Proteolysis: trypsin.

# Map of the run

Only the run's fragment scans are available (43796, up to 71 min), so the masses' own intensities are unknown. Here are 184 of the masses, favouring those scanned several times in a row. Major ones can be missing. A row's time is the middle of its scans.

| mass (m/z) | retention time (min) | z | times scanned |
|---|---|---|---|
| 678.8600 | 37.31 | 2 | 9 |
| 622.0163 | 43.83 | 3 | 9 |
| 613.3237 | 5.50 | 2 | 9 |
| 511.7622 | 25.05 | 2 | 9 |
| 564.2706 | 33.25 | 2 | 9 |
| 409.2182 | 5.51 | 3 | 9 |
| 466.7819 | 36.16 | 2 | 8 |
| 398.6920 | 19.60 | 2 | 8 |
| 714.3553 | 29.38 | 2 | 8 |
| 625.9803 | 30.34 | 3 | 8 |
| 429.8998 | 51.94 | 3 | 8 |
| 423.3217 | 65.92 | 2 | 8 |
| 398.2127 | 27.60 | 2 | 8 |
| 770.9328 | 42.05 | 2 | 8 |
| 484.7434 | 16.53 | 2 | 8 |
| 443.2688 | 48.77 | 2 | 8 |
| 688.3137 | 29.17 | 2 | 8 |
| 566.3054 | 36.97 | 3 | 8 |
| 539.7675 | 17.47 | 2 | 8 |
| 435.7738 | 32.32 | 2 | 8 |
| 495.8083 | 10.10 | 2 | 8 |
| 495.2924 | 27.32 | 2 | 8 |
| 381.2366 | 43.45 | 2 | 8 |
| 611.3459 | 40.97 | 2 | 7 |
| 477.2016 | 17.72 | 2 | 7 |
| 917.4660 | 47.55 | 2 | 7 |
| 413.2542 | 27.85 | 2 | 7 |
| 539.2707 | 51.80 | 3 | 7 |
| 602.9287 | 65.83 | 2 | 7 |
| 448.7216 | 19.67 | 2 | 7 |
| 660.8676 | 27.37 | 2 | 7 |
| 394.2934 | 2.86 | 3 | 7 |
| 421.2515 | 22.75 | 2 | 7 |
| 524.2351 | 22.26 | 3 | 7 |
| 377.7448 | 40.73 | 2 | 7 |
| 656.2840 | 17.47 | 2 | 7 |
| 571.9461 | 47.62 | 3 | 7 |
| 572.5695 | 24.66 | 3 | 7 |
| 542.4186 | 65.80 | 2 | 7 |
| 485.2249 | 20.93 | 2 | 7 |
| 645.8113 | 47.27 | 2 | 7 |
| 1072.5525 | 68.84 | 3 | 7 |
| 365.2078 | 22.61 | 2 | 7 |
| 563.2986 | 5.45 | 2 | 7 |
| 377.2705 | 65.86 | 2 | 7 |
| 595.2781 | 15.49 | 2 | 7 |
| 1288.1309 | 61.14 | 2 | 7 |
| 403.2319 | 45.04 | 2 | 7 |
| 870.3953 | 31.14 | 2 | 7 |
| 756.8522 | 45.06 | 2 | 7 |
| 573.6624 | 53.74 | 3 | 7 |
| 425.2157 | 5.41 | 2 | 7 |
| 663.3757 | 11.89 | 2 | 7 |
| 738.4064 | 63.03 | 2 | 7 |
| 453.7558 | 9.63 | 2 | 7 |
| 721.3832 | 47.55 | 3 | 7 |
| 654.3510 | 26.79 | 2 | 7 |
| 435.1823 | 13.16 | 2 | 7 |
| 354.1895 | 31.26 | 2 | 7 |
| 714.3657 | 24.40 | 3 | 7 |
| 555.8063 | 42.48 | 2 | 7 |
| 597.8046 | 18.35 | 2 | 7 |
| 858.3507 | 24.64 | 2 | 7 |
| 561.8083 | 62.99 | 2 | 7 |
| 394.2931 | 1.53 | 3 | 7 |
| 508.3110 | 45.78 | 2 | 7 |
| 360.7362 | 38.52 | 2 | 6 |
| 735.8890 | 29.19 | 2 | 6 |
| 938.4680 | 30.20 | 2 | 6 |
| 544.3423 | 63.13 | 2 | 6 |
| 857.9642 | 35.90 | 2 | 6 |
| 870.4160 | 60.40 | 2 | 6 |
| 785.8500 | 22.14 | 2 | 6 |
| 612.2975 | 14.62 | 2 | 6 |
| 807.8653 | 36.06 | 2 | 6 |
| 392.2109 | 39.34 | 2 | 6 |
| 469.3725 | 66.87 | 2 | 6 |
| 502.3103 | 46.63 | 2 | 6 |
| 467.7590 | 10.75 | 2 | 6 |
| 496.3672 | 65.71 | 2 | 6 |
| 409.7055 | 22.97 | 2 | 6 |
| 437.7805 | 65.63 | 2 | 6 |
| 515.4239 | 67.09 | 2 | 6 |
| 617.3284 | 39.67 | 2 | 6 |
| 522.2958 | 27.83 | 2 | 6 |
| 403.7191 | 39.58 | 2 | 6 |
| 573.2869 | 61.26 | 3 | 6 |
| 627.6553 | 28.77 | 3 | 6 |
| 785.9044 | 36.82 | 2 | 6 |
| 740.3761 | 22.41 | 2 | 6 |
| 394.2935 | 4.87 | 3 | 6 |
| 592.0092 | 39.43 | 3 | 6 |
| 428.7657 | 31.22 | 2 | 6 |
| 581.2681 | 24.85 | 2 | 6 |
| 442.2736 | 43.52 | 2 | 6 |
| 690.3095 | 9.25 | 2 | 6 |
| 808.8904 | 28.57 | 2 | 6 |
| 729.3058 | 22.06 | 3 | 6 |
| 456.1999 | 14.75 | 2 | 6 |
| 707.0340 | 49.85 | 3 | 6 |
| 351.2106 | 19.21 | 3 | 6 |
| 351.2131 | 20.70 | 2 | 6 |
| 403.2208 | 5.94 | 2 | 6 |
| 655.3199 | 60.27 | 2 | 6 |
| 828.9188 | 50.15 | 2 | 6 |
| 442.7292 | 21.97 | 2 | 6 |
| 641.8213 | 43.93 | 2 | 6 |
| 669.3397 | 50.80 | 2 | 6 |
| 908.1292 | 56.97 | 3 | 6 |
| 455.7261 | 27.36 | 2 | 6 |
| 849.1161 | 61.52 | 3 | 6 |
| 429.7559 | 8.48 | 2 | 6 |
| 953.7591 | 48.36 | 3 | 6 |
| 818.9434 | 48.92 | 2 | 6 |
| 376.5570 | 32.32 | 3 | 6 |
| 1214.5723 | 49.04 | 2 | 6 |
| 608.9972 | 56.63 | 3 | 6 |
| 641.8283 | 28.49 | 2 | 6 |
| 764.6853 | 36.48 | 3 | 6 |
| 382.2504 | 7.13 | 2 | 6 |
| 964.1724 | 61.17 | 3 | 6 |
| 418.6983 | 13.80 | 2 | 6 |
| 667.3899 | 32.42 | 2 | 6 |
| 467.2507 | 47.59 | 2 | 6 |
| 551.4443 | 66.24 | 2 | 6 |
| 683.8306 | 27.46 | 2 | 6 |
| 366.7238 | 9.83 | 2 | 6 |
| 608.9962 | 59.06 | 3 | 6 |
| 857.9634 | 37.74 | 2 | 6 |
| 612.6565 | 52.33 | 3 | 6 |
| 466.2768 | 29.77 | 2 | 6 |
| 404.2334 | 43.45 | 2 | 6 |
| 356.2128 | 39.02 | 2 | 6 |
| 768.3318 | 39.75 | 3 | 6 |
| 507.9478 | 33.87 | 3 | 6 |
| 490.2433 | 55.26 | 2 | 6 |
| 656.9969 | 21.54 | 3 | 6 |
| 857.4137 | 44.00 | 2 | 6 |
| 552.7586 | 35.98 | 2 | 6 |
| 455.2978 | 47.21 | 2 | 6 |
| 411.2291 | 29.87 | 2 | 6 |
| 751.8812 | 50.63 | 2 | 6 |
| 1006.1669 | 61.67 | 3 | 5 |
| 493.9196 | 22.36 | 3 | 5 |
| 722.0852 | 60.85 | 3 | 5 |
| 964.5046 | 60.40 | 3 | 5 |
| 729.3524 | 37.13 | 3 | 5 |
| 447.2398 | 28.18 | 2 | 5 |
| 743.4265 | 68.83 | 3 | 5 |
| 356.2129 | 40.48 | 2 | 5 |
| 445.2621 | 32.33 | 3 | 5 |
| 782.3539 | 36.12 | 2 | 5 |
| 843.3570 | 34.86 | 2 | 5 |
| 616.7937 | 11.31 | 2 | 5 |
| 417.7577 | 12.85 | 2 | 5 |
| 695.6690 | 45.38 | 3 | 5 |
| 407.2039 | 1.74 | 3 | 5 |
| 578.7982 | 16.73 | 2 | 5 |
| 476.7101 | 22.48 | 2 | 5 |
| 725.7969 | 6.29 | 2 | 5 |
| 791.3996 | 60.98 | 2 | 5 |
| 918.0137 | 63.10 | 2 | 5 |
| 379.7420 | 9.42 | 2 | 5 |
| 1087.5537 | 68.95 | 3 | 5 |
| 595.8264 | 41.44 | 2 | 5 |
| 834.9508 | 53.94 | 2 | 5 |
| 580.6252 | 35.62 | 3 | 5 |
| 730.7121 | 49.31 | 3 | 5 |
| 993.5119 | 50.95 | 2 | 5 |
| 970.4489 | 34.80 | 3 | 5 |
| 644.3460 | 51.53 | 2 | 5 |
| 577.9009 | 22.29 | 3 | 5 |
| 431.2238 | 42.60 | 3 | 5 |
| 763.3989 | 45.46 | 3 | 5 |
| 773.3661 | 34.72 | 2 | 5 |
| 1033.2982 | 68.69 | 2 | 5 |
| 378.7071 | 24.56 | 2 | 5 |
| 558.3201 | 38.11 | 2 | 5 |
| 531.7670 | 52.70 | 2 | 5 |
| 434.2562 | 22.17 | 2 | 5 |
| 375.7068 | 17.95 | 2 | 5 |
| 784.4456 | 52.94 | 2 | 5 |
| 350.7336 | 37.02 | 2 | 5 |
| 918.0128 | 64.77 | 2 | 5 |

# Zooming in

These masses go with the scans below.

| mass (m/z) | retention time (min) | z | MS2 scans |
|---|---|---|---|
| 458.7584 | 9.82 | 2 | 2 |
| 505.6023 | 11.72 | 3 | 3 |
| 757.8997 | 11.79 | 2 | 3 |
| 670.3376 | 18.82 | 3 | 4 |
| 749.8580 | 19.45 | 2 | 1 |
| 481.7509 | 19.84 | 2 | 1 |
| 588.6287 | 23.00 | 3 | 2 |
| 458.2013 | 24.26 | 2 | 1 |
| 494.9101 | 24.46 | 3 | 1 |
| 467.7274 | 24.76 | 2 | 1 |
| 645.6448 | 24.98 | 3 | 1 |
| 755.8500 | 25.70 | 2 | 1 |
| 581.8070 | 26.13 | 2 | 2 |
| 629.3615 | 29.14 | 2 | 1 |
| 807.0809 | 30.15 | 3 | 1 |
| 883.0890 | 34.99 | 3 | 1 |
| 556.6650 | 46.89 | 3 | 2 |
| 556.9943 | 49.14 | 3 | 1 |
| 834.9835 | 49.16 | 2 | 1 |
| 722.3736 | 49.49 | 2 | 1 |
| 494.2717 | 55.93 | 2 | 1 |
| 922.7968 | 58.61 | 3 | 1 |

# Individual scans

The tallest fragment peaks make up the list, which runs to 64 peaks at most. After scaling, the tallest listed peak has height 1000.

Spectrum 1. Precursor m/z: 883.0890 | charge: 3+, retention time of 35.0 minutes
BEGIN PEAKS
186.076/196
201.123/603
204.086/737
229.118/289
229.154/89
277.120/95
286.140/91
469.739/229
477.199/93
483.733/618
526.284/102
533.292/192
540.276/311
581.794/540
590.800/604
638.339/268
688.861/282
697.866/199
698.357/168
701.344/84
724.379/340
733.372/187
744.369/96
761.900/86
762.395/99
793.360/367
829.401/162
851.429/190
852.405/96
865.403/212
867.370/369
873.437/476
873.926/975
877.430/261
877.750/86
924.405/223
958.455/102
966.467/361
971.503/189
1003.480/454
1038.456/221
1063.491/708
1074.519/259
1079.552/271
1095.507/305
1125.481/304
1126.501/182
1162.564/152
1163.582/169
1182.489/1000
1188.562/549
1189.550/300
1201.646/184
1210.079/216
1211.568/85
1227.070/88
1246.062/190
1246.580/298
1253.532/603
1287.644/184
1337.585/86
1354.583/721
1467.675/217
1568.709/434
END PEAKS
Ions assigned: y(7) = 793.36; y(8) = 924.41; y(9) = 1038.46; y(10) = 1125.48; y(11) = 1182.49; y(12) = 1253.53; y(13) = 1354.58; y(14) = 1467.68; y(15) = 1568.71; y(23)^2 = 1210.08; b(2) = 229.12; b(3) = 286.14; b(7) = 701.34; b(8) = 829.40; b(9) = 966.47; b(9)^2 = 483.73; b(10) = 1079.55; b(10)^2 = 540.28; b(11)^2 = 590.80; b(13)^2 = 697.87; b(14)^2 = 733.37; b(15)^2 = 761.90; b(11)-18 = 1162.56; b(11)-17 = 1163.58; b(11)-18^2 = 581.79; b(12)-18^2 = 638.34; b(13)-18^2 = 688.86; b(14)-18^2 = 724.38; b(21)-18^2 = 1063.49; a(2) = 201.12; p-17^3 = 877.43; b(15)^2+i = 762.40
Putative peptide: DLGTGKEQHITITAGSNMSDSEIDK
Assignment confidence: very strong, 99%

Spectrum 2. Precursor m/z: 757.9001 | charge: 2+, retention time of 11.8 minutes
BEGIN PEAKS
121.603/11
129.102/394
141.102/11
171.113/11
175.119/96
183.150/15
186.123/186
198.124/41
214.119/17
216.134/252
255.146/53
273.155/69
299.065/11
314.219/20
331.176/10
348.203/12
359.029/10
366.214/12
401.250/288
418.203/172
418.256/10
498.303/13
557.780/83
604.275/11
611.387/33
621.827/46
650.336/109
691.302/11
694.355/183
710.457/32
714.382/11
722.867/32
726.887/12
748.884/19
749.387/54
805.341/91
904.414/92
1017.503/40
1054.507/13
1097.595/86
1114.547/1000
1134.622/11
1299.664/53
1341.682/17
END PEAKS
Ions assigned: y(1) = 175.12; y(4) = 418.20; y(6) = 604.28; y(7) = 691.30; y(8) = 805.34; y(9) = 904.41; y(10) = 1017.50; y(11) = 1114.55; y(11)^2 = 557.78; y(12)^2 = 621.83; y(13) = 1299.66; y(13)^2 = 650.34; y(14)^2 = 714.38; b(2) = 216.13; b(3) = 273.16; b(4) = 401.25; b(5) = 498.30; b(6) = 611.39; b(7) = 710.46; b(11) = 1097.60; b(2)-18 = 198.12; b(3)-18 = 255.15; p-17^2 = 749.39; internal-KG = 186.12; internal-VN = 214.12; internal-KGK = 314.22
Putative peptide: SKGKPIVNSADAGDR
Assignment confidence: very strong, 99%

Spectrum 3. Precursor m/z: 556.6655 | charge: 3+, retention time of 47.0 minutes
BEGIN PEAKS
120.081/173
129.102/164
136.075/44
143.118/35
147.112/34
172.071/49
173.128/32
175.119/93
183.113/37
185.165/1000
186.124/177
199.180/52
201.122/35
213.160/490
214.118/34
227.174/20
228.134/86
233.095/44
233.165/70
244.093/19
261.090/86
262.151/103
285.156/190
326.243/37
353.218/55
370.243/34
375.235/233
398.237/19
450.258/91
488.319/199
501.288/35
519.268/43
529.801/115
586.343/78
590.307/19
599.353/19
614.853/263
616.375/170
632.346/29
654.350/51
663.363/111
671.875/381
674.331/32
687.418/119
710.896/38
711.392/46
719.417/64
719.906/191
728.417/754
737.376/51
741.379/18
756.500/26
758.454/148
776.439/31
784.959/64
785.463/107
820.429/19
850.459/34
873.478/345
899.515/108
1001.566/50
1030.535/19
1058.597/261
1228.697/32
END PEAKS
Ions assigned: y(1) = 175.12; y(2) = 262.15; y(3) = 375.24; y(4) = 488.32; y(5) = 616.38; y(6) = 687.42; y(7) = 758.45; y(8) = 873.48; y(9) = 1001.57; y(9)^2 = 501.29; y(10) = 1058.60; y(10)^2 = 529.80; y(11)^2 = 586.34; y(12) = 1228.70; y(12)^2 = 614.85; y(13)^2 = 671.88; y(14)^2 = 728.42; y(15)^2 = 784.96; b(2) = 213.16; b(3) = 326.24; y(5)-17 = 599.35; y(13)-17^2 = 663.36; y(14)-18^2 = 719.42; y(14)-17^2 = 719.91; y(15)-17^2 = 776.44; a(2) = 185.17; internal-NG = 172.07; internal-IS-28 = 173.13; internal-IS-18 = 183.11; internal-GK = 186.12; internal-IL-28 = 199.18; internal-IS = 201.12; internal-IL = 227.17; internal-LN = 228.13; internal-LNG = 285.16; internal-ILNG = 398.24; y(15)^2+i = 785.46
Putative peptide: VILNGLGKDAAQIISR
Assignment confidence: very strong, 99%

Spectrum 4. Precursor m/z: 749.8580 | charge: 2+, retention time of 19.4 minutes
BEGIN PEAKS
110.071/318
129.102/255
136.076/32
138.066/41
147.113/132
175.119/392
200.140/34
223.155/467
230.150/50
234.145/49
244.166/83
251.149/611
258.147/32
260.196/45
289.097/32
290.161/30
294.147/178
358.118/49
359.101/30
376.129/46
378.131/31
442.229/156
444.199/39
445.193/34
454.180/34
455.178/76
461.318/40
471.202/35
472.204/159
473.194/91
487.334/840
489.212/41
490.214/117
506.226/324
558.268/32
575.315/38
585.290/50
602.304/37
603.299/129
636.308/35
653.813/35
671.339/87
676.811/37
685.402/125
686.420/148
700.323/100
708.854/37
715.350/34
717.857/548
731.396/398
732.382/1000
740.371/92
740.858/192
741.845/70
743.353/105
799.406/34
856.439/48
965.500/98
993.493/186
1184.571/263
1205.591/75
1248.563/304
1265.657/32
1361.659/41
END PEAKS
Ions assigned: y(1) = 147.11; y(2) = 294.15; y(4) = 506.23; y(11) = 1248.56; y(12) = 1361.66; b(2) = 251.15; b(5) = 558.27; b(6) = 671.34; b(7) = 799.41; b(8) = 856.44; b(9) = 993.49; b(11) = 1205.59; b(11)^2 = 603.30; b(12)^2 = 676.81; y(1)-18 = 129.10; y(2)-64 = 230.15; y(4)-64 = 442.23; y(6)-64 = 636.31; y(11)-64 = 1184.57; b(3)-18 = 290.16; a(2) = 223.16; a(9) = 965.50; p-64^2 = 717.86; p-18^2 = 740.86; internal-LGS = 258.15; imm(H) = 110.07; imm(Y) = 136.08
Putative peptide: HLGSYLQGHPDM[Oxidation]K
Assignment confidence: very strong, 99%

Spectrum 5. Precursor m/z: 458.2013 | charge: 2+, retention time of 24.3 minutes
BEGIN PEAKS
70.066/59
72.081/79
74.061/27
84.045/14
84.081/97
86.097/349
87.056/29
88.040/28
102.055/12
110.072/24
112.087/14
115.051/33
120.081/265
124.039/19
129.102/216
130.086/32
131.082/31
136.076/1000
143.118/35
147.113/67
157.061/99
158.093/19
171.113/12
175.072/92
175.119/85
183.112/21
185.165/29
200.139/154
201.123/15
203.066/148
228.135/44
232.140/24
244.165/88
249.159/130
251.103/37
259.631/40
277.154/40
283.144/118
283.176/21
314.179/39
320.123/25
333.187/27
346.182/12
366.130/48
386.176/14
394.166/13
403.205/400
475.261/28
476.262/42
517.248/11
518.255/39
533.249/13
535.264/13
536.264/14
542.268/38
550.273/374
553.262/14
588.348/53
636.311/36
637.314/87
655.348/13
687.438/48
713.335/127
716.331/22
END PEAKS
Ions assigned: y(1) = 175.12; y(2) = 232.14; y(3) = 346.18; y(4) = 403.21; y(5) = 550.27; y(6) = 713.34; b(2) = 203.07; b(3) = 366.13; y(1)-17 = 158.09; y(4)-17 = 386.18; y(5)-17 = 533.25; a(2) = 175.07; imm(N) = 87.06; imm(D) = 88.04; imm(R-17) = 112.09; imm(F) = 120.08; imm(Y) = 136.08
Putative peptide: SDYFGNGR
Assignment confidence: very strong, 99%

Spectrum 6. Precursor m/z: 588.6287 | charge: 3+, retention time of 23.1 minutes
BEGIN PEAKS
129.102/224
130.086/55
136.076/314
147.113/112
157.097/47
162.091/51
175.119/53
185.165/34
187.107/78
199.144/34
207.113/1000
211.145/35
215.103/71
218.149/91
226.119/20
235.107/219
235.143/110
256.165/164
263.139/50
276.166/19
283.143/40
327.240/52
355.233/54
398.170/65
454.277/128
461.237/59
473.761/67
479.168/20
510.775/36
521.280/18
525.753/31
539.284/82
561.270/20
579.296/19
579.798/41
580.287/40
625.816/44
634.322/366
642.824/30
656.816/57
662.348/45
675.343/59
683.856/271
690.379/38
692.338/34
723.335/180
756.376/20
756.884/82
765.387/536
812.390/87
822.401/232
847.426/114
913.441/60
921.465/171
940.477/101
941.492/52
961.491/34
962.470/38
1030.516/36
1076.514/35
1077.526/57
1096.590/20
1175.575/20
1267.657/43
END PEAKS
Ions assigned: y(1) = 147.11; y(2) = 218.15; y(4) = 454.28; y(7) = 812.39; y(8) = 940.48; y(12)^2 = 634.32; y(13)^2 = 683.86; y(14)^2 = 765.39; b(2) = 235.11; b(3) = 398.17; y(1)-18 = 129.10; y(1)-17 = 130.09; y(13)-17^2 = 675.34; y(14)-18^2 = 756.38; a(2) = 207.11; internal-VG = 157.10; internal-DV-28 = 187.11; internal-DV = 215.10; internal-YV-28 = 235.14; internal-YV = 263.14; imm(Y) = 136.08
Putative peptide: SFYVGNGVKNEDVHAK
Assignment confidence: very strong, 99%

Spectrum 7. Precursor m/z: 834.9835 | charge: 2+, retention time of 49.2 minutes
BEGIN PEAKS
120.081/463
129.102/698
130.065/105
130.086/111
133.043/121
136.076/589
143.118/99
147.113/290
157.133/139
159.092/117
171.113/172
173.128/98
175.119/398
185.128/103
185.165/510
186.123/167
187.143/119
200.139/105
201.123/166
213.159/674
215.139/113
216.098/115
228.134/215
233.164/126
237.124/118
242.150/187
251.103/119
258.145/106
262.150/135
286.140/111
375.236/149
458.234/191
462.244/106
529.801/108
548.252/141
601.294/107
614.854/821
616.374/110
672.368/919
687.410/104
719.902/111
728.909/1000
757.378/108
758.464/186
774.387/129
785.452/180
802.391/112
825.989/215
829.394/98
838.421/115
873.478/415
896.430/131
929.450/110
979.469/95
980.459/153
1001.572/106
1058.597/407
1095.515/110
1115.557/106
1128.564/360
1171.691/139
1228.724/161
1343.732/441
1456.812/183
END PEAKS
Compared with scan 3, this peptide measures about 0.98 Da heavier. Recurring here: scan 3's y(3), y(5), y(6), y(8), y(9), y(10), y(10)^2 and y(12)^2. Moved by the same mass, divided by the ion's charge: scan 3's y(13)^2 to 672.37, y(14)^2 to 728.91, y(15)^2 to 785.45.
Ions assigned: y(1) = 175.12; y(2) = 262.15; y(3) = 375.24; y(5) = 616.37; y(6) = 687.41; y(8) = 873.48; y(9) = 1001.57; y(10) = 1058.60; y(10)^2 = 529.80; y(11) = 1171.69; y(12)^2 = 614.85; y(13) = 1343.73; y(13)^2 = 672.37; y(14) = 1456.81; y(14)^2 = 728.91; y(15)^2 = 785.45; b(2) = 213.16; y(14)-18^2 = 719.90; a(2) = 185.17; p-18^2 = 825.99; internal-GL-28 = 143.12; internal-GL = 171.11; internal-IS-28 = 173.13; internal-GK = 186.12; internal-IS = 201.12; internal-GLG = 228.13; internal-QI = 242.15; internal-LN[Deamidated]G = 286.14
Putative peptide: VILN[Deamidated]GLGKDAAQIISR
Assignment confidence: very strong, 99%

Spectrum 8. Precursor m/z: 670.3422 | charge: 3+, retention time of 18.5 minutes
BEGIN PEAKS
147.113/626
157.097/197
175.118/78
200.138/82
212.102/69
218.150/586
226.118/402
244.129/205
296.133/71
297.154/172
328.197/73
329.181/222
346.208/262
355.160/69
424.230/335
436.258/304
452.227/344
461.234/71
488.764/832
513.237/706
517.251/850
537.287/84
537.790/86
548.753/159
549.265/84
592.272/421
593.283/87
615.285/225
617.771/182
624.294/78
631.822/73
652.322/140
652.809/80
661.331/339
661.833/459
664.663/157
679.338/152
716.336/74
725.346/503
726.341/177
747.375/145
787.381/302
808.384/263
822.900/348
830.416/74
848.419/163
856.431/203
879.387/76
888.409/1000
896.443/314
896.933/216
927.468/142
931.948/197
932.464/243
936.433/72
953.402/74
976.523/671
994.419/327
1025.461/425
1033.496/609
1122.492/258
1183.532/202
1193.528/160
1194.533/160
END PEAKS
Ions assigned: y(1) = 147.11; y(2) = 218.15; y(4) = 436.26; y(7) = 679.34; y(8) = 808.38; y(9) = 936.43; y(10) = 1033.50; y(10)^2 = 517.25; y(12)^2 = 631.82; b(6) = 747.38; b(7) = 848.42; b(8) = 976.52; b(8)^2 = 488.76; b(9)^2 = 537.29; b(14)^2 = 787.38; b(15)^2 = 822.90; b(16)^2 = 896.44; b(17)^2 = 931.95; y(2)-18 = 200.14; y(7)-18 = 661.33; b(7)-18 = 830.42; p-17^3 = 664.66; internal-PQ = 226.12; internal-PQE = 355.16; b(9)^2+i = 537.79
Putative peptide: FRGKEETKPQEAGDAFAK
Assignment confidence: very strong, 99%

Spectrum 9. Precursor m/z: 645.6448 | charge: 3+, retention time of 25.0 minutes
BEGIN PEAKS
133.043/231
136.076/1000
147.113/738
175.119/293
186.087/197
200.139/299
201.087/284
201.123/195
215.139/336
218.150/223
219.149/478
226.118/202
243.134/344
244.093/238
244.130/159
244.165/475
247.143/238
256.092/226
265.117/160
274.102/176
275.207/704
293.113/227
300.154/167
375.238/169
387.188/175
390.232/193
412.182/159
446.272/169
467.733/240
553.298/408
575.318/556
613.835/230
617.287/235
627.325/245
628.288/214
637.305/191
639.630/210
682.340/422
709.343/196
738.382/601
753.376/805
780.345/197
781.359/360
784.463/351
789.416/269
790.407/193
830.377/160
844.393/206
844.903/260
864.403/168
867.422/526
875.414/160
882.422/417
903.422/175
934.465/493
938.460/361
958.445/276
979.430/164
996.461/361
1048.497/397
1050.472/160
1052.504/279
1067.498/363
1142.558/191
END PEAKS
Ions assigned: y(1) = 147.11; y(2) = 275.21; y(3) = 390.23; y(4) = 553.30; y(5) = 682.34; y(6) = 753.38; y(7) = 882.42; y(8) = 996.46; y(9) = 1067.50; y(13)^2 = 780.35; y(15)^2 = 903.42; b(3) = 375.24; b(4) = 446.27; b(5) = 575.32; b(6) = 738.38; b(7) = 867.42; b(8) = 938.46; b(9) = 1052.50; y(7)-18 = 864.40; y(8)-17 = 979.43; y(9)-17 = 1050.47; p-17^3 = 639.63; internal-AN = 186.09; internal-AE = 201.09; internal-FV-28 = 219.15; internal-NE = 244.09; internal-DK = 244.13; internal-FV = 247.14; internal-EY-28 = 265.12; internal-EY = 293.11; internal-VAE = 300.15; imm(Y) = 136.08
Putative peptide: KFVAEYEANEAEYDKK isolated at M+1
Assignment confidence: very strong, 99%

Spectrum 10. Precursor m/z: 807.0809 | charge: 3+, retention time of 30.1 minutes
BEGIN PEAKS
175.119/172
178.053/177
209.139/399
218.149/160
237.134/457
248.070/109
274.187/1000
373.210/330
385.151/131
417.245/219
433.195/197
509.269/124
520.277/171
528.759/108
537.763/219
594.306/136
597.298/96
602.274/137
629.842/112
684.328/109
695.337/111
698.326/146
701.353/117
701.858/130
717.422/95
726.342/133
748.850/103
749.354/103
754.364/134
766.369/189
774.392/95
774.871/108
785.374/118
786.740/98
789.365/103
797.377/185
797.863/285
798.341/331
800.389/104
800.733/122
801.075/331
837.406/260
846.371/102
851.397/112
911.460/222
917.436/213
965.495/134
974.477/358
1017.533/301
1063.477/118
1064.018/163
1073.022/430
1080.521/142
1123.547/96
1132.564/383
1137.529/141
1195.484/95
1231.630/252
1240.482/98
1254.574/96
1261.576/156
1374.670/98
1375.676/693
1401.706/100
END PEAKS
Ions assigned: y(1) = 175.12; y(2) = 274.19; y(6) = 717.42; y(9) = 1017.53; y(9)^2 = 509.27; y(10) = 1132.56; y(11) = 1231.63; b(5) = 597.30; b(6) = 726.34; b(8) = 911.46; b(9)^2 = 537.76; b(10)^2 = 594.31; b(12) = 1401.71; b(12)^2 = 701.35; b(15)^2 = 851.40; b(19)^2 = 1073.02; b(2)-17 = 237.13; b(9)-18^2 = 528.76; b(14)-17^2 = 785.37; b(19)-18^2 = 1064.02; p-17^3 = 801.08; b(12)^2+i = 701.86
Putative peptide: RPVEDEGKYIVDGQDTVKDVR isolated at M+1
Assignment confidence: very strong, 99%

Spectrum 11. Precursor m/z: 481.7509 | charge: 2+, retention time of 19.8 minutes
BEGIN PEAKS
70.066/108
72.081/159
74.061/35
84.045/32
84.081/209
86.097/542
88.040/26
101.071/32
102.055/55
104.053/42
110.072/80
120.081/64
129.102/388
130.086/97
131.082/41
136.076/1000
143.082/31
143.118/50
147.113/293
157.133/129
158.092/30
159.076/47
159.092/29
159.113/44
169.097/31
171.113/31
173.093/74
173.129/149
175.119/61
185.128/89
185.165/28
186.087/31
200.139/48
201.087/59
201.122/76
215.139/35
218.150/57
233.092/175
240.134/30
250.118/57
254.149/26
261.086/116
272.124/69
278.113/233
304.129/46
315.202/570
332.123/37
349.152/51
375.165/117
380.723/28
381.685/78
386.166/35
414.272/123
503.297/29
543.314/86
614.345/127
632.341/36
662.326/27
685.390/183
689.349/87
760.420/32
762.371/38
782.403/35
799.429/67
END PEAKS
Ions assigned: y(1) = 147.11; y(2) = 218.15; y(3) = 315.20; y(4) = 414.27; y(5) = 543.31; y(6) = 614.35; y(7) = 685.39; y(8) = 799.43; b(2) = 278.11; b(3) = 349.15; y(1)-18 = 129.10; y(1)-17 = 130.09; y(2)-18 = 200.14; y(2)-17 = 201.12; y(8)-17 = 782.40; b(2)-17 = 261.09; b(3)-17 = 332.12; a(2) = 250.12; internal-AA = 143.08; internal-NA-28 = 158.09; internal-PA = 169.10; internal-AE-28 = 173.09; internal-NA = 186.09; internal-AE = 201.09; internal-AAE = 272.12; internal-NAAE = 386.17; imm(P) = 70.07; imm(V) = 72.08; imm(E-18) = 84.05; imm(K-17) = 84.08; imm(E) = 102.06; imm(Y) = 136.08
Putative peptide: YNAAEVPAK
Assignment confidence: very strong, 99%

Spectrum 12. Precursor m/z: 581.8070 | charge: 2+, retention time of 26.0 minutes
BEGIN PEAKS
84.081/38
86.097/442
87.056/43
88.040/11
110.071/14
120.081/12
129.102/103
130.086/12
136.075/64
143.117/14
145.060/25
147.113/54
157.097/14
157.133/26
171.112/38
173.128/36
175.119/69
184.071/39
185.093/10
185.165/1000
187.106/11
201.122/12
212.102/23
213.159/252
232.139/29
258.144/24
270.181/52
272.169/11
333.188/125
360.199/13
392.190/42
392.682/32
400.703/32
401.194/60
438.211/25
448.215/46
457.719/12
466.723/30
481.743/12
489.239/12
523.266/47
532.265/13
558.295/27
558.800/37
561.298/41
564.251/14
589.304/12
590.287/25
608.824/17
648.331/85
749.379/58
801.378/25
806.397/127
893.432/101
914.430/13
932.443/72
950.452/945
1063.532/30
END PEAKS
Ions assigned: y(1) = 175.12; y(3) = 333.19; y(4) = 448.22; y(5) = 561.30; y(6) = 648.33; y(7) = 749.38; y(8) = 806.40; y(9) = 893.43; y(10) = 950.45; y(11) = 1063.53; b(2) = 213.16; b(3) = 270.18; y(9)-18^2 = 438.21; y(10)-18 = 932.44; y(10)-18^2 = 466.72; y(11)-18^2 = 523.27; a(2) = 185.17; internal-IG-28 = 143.12; internal-GS = 145.06; internal-IG = 171.11; internal-SL-28 = 173.13; internal-SL = 201.12; internal-IGS = 258.14; imm(L/I) = 86.10; imm(D) = 88.04
Putative peptide: VIGSGTSLDSAR
Assignment confidence: very strong, 99%

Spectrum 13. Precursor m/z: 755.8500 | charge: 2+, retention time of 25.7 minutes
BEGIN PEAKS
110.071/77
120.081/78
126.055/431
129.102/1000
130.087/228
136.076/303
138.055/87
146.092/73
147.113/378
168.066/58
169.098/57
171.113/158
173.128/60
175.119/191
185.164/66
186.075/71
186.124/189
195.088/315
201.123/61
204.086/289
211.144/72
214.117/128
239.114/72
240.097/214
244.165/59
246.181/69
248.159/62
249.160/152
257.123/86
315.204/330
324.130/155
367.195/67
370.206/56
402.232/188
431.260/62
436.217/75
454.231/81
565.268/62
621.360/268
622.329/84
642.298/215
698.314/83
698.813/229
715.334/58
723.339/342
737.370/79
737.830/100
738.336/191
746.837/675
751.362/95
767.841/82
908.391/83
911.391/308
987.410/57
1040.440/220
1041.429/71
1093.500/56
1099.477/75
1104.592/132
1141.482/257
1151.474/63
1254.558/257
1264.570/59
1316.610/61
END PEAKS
Ions assigned: y(1) = 147.11; y(3) = 315.20; y(4) = 402.23; y(6) = 622.33; y(7) = 751.36; y(8) = 911.39; y(9) = 1040.44; y(10) = 1141.48; y(11) = 1254.56; b(2) = 257.12; b(3) = 370.21; y(1)-18 = 129.10; y(1)-17 = 130.09; y(2)-17 = 201.12; b(2)-18 = 239.11; b(2)-17 = 240.10; b(4)-17 = 454.23; p-18^2 = 746.84; imm(Y) = 136.08
Putative peptide: QQLTEC[Carbamidomethyl]EGYSPAK
Assignment confidence: strong, 90%

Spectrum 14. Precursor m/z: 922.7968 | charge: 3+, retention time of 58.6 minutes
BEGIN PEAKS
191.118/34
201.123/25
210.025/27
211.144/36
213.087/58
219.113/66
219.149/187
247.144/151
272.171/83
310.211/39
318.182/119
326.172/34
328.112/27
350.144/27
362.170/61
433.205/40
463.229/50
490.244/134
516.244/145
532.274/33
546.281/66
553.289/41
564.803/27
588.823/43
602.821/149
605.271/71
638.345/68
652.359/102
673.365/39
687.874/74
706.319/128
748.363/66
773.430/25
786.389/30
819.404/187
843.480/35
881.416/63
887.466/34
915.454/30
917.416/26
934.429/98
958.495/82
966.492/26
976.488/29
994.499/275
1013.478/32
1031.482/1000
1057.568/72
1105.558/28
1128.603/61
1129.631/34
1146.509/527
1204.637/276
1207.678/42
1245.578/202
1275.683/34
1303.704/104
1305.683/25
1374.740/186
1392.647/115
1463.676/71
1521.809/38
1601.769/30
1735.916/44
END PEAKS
Ions assigned: y(2) = 272.17; y(4) = 490.24; y(5) = 605.27; y(6) = 706.32; y(7) = 819.40; y(8) = 934.43; y(9) = 1031.48; y(9)^2 = 516.24; y(10) = 1146.51; y(11) = 1245.58; y(12) = 1392.65; y(13) = 1463.68; b(2) = 247.14; b(3) = 318.18; b(5) = 532.27; b(8) = 881.42; b(9) = 994.50; b(10)^2 = 546.28; b(11) = 1204.64; b(11)^2 = 602.82; b(12) = 1303.70; b(12)^2 = 652.36; b(13) = 1374.74; b(13)^2 = 687.87; b(14) = 1521.81; b(16) = 1735.92; y(9)-18 = 1013.48; b(9)-18 = 976.49; a(2) = 219.15; internal-AF-28 = 191.12; internal-IP = 211.14; internal-DP = 213.09; internal-AF = 219.11; internal-PIV = 310.21; internal-DIP = 326.17; internal-DPD = 328.11; internal-DPH = 350.14; internal-FVD = 362.17; internal-AFVD = 433.21; internal-PHDI = 463.23; internal-PHDIPI = 673.37
Putative peptide: FVAVDPHDIPIVAFVDPDLTDSMPR
Assignment confidence: very strong, 99%

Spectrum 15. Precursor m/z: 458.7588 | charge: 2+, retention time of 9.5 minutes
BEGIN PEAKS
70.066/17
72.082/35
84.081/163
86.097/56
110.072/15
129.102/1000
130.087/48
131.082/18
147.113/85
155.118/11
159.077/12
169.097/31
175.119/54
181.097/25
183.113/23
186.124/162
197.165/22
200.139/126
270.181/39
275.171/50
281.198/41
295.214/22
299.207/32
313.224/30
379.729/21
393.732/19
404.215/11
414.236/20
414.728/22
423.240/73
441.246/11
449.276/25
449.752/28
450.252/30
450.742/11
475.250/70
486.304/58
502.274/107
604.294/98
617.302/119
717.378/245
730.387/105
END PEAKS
Ions assigned: y(1) = 147.11; y(3) = 275.17; y(4) = 404.22; y(5) = 475.25; y(6) = 604.29; y(7) = 717.38; y(8)^2 = 423.24; b(2) = 200.14; b(3) = 313.22; y(1)-18 = 129.10; y(1)-17 = 130.09; y(8)-18^2 = 414.24; y(8)-17^2 = 414.73; b(2)-17 = 183.11; b(3)-18 = 295.21; p-18^2 = 449.75; imm(K-17) = 84.08; imm(L/I) = 86.10; p-18^2+i = 450.25
Putative peptide: AKLEAEGAK
Assignment confidence: very strong, 99%

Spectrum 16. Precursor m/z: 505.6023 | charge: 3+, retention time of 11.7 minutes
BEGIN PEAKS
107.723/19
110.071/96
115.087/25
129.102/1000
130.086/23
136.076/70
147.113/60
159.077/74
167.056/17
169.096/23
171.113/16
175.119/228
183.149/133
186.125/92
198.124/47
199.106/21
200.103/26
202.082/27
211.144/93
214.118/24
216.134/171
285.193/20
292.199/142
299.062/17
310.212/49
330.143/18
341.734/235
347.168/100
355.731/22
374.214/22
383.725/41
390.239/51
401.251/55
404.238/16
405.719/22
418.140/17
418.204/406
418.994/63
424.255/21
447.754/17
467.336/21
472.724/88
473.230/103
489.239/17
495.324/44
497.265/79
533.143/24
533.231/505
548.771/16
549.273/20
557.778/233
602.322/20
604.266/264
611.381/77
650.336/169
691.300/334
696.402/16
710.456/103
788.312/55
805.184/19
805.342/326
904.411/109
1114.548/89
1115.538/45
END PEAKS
The same neutral mass as scan 2, in a different charge state and at about the same time. The peaks in common include scan 2's y(4), y(6), y(7), y(8), y(9), y(11), y(11)^2 and y(13)^2.
Ions assigned: y(1) = 175.12; y(3) = 347.17; y(4) = 418.20; y(5) = 533.23; y(6) = 604.27; y(7) = 691.30; y(8) = 805.34; y(9) = 904.41; y(11) = 1114.55; y(11)^2 = 557.78; y(13)^2 = 650.34; b(2) = 216.13; b(4) = 401.25; b(6) = 611.38; b(7) = 710.46; b(7)^2 = 355.73; y(3)-17 = 330.14; y(8)-17 = 788.31; y(11)-18^2 = 548.77; b(2)-18 = 198.12; b(2)-17 = 199.11; b(8)-17^2 = 404.24; b(9)-17^2 = 447.75; internal-SA = 159.08; internal-PI-28 = 183.15; internal-KG = 186.13; internal-NS = 202.08; internal-PI = 211.14; internal-VN = 214.12; internal-PIV = 310.21; internal-PIVN = 424.26; y(11)-18^2+i = 549.27
Putative peptide: SKGKPIVNSADAGDR
Assignment confidence: very strong, 99%

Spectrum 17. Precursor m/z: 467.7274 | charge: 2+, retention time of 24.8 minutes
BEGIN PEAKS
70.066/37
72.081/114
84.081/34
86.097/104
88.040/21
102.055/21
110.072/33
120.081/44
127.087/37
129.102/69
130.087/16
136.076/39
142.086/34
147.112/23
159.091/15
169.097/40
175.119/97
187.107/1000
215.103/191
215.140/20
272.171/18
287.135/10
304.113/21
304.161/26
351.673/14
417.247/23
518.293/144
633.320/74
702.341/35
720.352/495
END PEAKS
Ions assigned: y(1) = 175.12; y(2) = 304.16; y(3) = 417.25; y(4) = 518.29; y(5) = 633.32; y(6) = 720.35; b(2) = 215.10; y(2)-17 = 287.14; y(6)-18 = 702.34; y(6)-18^2 = 351.67; a(1) = 88.04; a(2) = 187.11; internal-TI = 215.14; internal-SDT = 304.11; imm(V) = 72.08; imm(L/I) = 86.10; imm(E) = 102.06
Putative peptide: DVSDTIER
Assignment confidence: very strong, 98%

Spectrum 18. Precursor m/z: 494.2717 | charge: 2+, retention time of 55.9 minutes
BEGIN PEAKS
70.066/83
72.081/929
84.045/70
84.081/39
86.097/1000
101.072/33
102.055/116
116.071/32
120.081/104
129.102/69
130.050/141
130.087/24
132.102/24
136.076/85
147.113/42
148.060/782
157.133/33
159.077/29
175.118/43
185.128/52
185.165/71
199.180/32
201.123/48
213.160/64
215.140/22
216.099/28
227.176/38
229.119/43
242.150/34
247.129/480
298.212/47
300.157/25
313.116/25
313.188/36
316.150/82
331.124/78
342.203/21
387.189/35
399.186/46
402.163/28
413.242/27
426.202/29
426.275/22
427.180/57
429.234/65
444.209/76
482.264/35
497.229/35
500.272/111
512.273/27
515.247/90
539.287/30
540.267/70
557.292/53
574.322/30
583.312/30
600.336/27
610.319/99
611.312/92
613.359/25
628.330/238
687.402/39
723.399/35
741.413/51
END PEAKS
Ions assigned: y(1) = 148.06; y(2) = 247.13; b(2) = 216.10; b(3) = 331.12; b(4) = 444.21; b(5) = 557.29; b(6) = 628.33; b(7) = 741.41; y(1)-18 = 130.05; y(2)-18 = 229.12; y(3)-18 = 342.20; y(4)-18 = 413.24; b(3)-18 = 313.12; b(4)-18 = 426.20; b(4)-17 = 427.18; b(5)-18 = 539.29; b(5)-17 = 540.27; b(6)-18 = 610.32; b(7)-18 = 723.40; a(1) = 101.07; a(6) = 600.34; internal-LA-28 = 157.13; internal-LA = 185.13; internal-IV-28 = 185.17; internal-IL-28 = 199.18; internal-IV = 213.16; internal-IL = 227.18; internal-ILA = 298.21; internal-SDI = 316.15; internal-SDIL = 429.23; imm(V) = 72.08; imm(E-18) = 84.05; imm(L/I) = 86.10; imm(E) = 102.06
Putative peptide: QSDILAIVE
Assignment confidence: very strong, 99%

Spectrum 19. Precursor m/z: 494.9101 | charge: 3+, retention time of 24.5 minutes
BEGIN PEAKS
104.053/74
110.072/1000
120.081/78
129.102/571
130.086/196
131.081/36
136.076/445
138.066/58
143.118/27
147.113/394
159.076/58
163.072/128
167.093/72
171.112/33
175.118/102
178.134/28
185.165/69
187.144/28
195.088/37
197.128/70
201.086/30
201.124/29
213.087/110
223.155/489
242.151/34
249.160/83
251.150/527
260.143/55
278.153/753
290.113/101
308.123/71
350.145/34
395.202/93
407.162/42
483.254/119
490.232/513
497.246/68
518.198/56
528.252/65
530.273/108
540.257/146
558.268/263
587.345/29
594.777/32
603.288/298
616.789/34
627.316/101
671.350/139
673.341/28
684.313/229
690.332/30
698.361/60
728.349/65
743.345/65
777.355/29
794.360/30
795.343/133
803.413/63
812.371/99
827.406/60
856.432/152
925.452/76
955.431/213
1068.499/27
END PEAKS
Compared with scan 4, this peptide measures about 15.99 Da lighter. Recurring here: that scan's b(2), b(5), b(6), b(8), b(11)^2 and y(1). Moved by the same mass: that scan's y(2) to 278.15, y(4) to 490.23.
Ions assigned: y(1) = 147.11; y(2) = 278.15; y(4) = 490.23; y(6) = 684.31; y(7) = 812.37; y(8) = 925.45; y(11)^2 = 616.79; b(2) = 251.15; b(4) = 395.20; b(5) = 558.27; b(6) = 671.35; b(8) = 856.43; b(9)^2 = 497.25; b(11)^2 = 603.29; y(1)-18 = 129.10; y(1)-17 = 130.09; y(2)-18 = 260.14; y(7)-18 = 794.36; y(7)-17 = 795.34; b(5)-18 = 540.26; b(11)-17^2 = 594.78; a(2) = 223.16; a(5) = 530.27; internal-LG-28 = 143.12; internal-GH-28 = 167.09; internal-LG = 171.11; internal-GH = 195.09; internal-PD = 213.09; internal-LQ = 242.15; internal-GSY-18 = 290.11; internal-GSY = 308.12; internal-HPD = 350.15; imm(M) = 104.05; imm(H) = 110.07; imm(Y) = 136.08
Putative peptide: HLGSYLQGHPDMK
Assignment confidence: very strong, 99%

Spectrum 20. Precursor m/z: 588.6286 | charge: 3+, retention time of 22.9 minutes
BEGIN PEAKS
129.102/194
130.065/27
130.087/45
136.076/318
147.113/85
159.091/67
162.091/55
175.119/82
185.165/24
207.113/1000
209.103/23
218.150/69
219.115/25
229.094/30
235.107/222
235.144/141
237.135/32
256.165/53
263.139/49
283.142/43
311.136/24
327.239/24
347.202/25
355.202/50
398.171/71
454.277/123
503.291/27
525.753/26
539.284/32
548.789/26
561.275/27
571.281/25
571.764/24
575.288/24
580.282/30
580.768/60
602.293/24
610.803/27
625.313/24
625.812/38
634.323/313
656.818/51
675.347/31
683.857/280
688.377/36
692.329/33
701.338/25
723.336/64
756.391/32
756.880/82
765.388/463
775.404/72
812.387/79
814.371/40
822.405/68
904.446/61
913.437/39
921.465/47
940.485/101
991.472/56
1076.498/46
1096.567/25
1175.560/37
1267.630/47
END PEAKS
The same precursor as scan 6 and at about the same time. The peaks in common include scan 6's y(1), y(2), y(4), y(7), y(8), y(12)^2, y(13)^2 and y(14)^2.
Ions assigned: y(1) = 147.11; y(2) = 218.15; y(4) = 454.28; y(7) = 812.39; y(8) = 940.49; y(10) = 1096.57; y(10)^2 = 548.79; y(12) = 1267.63; y(12)^2 = 634.32; y(13)^2 = 683.86; y(14)^2 = 765.39; b(2) = 235.11; b(3) = 398.17; y(1)-18 = 129.10; y(1)-17 = 130.09; y(12)-18^2 = 625.31; y(12)-17^2 = 625.81; y(13)-17^2 = 675.35; y(14)-17^2 = 756.88; a(2) = 207.11; internal-HA = 209.10; internal-GNG = 229.09; internal-YV-28 = 235.14; internal-VH = 237.14; internal-YV = 263.14; internal-FY-28 = 283.14; internal-FY = 311.14; imm(Y) = 136.08
Putative peptide: SFYVGNGVKNEDVHAK
Assignment confidence: very strong, 99%

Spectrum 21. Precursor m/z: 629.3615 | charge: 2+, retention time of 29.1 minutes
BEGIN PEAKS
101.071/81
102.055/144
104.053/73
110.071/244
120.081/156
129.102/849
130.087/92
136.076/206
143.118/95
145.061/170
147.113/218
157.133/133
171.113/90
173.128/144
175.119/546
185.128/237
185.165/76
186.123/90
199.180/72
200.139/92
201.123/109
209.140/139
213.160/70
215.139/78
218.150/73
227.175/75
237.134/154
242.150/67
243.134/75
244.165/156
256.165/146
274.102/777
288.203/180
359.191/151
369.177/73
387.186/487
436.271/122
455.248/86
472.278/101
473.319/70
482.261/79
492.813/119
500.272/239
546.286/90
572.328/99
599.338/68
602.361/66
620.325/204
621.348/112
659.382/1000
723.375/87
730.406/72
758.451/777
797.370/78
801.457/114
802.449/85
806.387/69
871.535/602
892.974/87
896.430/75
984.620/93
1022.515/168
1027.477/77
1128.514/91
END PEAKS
Ions assigned: y(1) = 175.12; y(4) = 473.32; y(5) = 602.36; y(6) = 659.38; y(7) = 758.45; y(8) = 871.54; y(8)^2 = 436.27; y(9) = 984.62; y(9)^2 = 492.81; b(2) = 145.06; b(3) = 274.10; b(4) = 387.19; b(5) = 500.27; b(6) = 599.34; b(4)-18 = 369.18; b(5)-18 = 482.26; a(4) = 359.19; a(5) = 472.28; internal-VA-28 = 143.12; internal-VA = 171.11; internal-LV-28 = 185.17; internal-IL-28 = 199.18; internal-AK = 200.14; internal-LV = 213.16; internal-EI-28 = 215.14; internal-IL = 227.18; internal-EI = 243.13; imm(E) = 102.06
Putative peptide: SGEILVGEVAKR
Assignment confidence: very strong, 99%

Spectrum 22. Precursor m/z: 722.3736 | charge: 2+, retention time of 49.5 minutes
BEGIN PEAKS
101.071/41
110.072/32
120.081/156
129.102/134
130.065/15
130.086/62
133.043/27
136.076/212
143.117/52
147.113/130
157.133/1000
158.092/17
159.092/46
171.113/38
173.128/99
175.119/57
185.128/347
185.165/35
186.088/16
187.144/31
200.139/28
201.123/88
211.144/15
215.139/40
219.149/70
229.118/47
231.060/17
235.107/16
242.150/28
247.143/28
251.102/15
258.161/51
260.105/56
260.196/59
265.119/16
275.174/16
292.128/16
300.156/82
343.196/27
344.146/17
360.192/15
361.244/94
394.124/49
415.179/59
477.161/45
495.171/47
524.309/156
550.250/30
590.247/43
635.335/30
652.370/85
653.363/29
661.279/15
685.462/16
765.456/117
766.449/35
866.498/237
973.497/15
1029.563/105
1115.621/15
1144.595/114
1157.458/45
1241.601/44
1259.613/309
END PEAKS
Ions assigned: y(1) = 147.11; y(2) = 260.20; y(3) = 361.24; y(4) = 524.31; y(5) = 652.37; y(6) = 765.46; y(7) = 866.50; y(8) = 1029.56; y(9) = 1144.60; y(10) = 1259.61; b(2) = 185.13; b(3) = 300.16; b(4) = 415.18; y(1)-18 = 129.10; y(1)-17 = 130.09; y(5)-17 = 635.34; y(10)-18 = 1241.60; b(6)-18 = 661.28; a(2) = 157.13; internal-TL-28 = 187.14; internal-ID-28 = 201.12; internal-TL = 215.14; internal-ID = 229.12; internal-DD = 231.06; internal-LQ = 242.15; internal-YT = 265.12; internal-QY = 292.13; internal-TLQ = 343.20; internal-IDD = 344.15; internal-DDY = 394.12; internal-DDYT = 495.17; imm(Q) = 101.07; imm(Y) = 136.08
Putative peptide: AIDDYTLQYTLK
Assignment confidence: very strong, 99%

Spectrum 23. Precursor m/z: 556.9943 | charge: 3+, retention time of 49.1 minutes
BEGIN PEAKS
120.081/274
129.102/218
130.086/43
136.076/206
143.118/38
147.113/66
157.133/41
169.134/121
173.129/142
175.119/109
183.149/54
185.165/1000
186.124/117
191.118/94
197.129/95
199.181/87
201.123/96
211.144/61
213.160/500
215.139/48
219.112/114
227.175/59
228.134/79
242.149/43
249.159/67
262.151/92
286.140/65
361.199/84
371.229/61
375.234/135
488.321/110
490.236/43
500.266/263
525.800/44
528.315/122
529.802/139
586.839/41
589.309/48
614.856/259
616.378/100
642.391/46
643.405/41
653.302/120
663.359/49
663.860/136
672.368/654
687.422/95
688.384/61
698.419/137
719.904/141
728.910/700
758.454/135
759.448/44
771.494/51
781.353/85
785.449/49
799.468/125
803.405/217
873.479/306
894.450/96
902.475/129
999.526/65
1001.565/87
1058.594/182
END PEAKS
Same neutral mass as scan 7, in a different charge state and at about the same time. Shared peaks include scan 7's y(6), y(8), y(10), y(10)^2, y(12)^2, y(13)^2, y(14)^2 and y(15)^2.
Ions assigned: y(1) = 175.12; y(2) = 262.15; y(3) = 375.23; y(4) = 488.32; y(5) = 616.38; y(6) = 687.42; y(7) = 758.45; y(8) = 873.48; y(10) = 1058.59; y(10)^2 = 529.80; y(12)^2 = 614.86; y(13)^2 = 672.37; y(14)^2 = 728.91; y(15)^2 = 785.45; b(2) = 213.16; y(13)-18^2 = 663.36; y(13)-17^2 = 663.86; y(14)-18^2 = 719.90; a(2) = 185.17; internal-IS-28 = 173.13; internal-GK = 186.12; internal-IL-28 = 199.18; internal-IS = 201.12; internal-IL = 227.18; internal-GLG = 228.13; internal-QI = 242.15; internal-LN[Deamidated]G = 286.14
Putative peptide: VILN[Deamidated]GLGKDAAQIISR
Assignment confidence: very strong, 98%

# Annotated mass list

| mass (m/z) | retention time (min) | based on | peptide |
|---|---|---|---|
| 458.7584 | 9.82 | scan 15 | AKLEAEGAK |
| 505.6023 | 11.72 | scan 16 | SKGKPIVNSADAGDR |
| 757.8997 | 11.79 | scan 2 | SKGKPIVNSADAGDR |
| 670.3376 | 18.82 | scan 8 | FRGKEETKPQEAGDAFAK |
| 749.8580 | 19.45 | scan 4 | HLGSYLQGHPDM[Oxidation]K |
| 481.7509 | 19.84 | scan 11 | YNAAEVPAK |
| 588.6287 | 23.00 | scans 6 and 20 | SFYVGNGVKNEDVHAK |
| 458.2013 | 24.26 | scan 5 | SDYFGNGR |
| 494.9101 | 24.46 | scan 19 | HLGSYLQGHPDMK |
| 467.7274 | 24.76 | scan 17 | DVSDTIER |
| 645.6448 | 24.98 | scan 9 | KFVAEYEANEAEYDKK isolated at M+1 |
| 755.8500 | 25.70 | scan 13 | QQLTEC[Carbamidomethyl]EGYSPAK |
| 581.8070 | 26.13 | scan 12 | VIGSGTSLDSAR |
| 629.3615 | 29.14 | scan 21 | SGEILVGEVAKR |
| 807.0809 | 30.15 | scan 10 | RPVEDEGKYIVDGQDTVKDVR isolated at M+1 |
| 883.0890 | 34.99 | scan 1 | DLGTGKEQHITITAGSNMSDSEIDK |
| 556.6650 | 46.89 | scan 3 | VILNGLGKDAAQIISR |
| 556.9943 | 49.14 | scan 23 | VILN[Deamidated]GLGKDAAQIISR |
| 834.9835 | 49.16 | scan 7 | VILN[Deamidated]GLGKDAAQIISR |
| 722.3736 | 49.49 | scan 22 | AIDDYTLQYTLK |
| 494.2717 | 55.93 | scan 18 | QSDILAIVE |
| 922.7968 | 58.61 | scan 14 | FVAVDPHDIPIVAFVDPDLTDSMPR |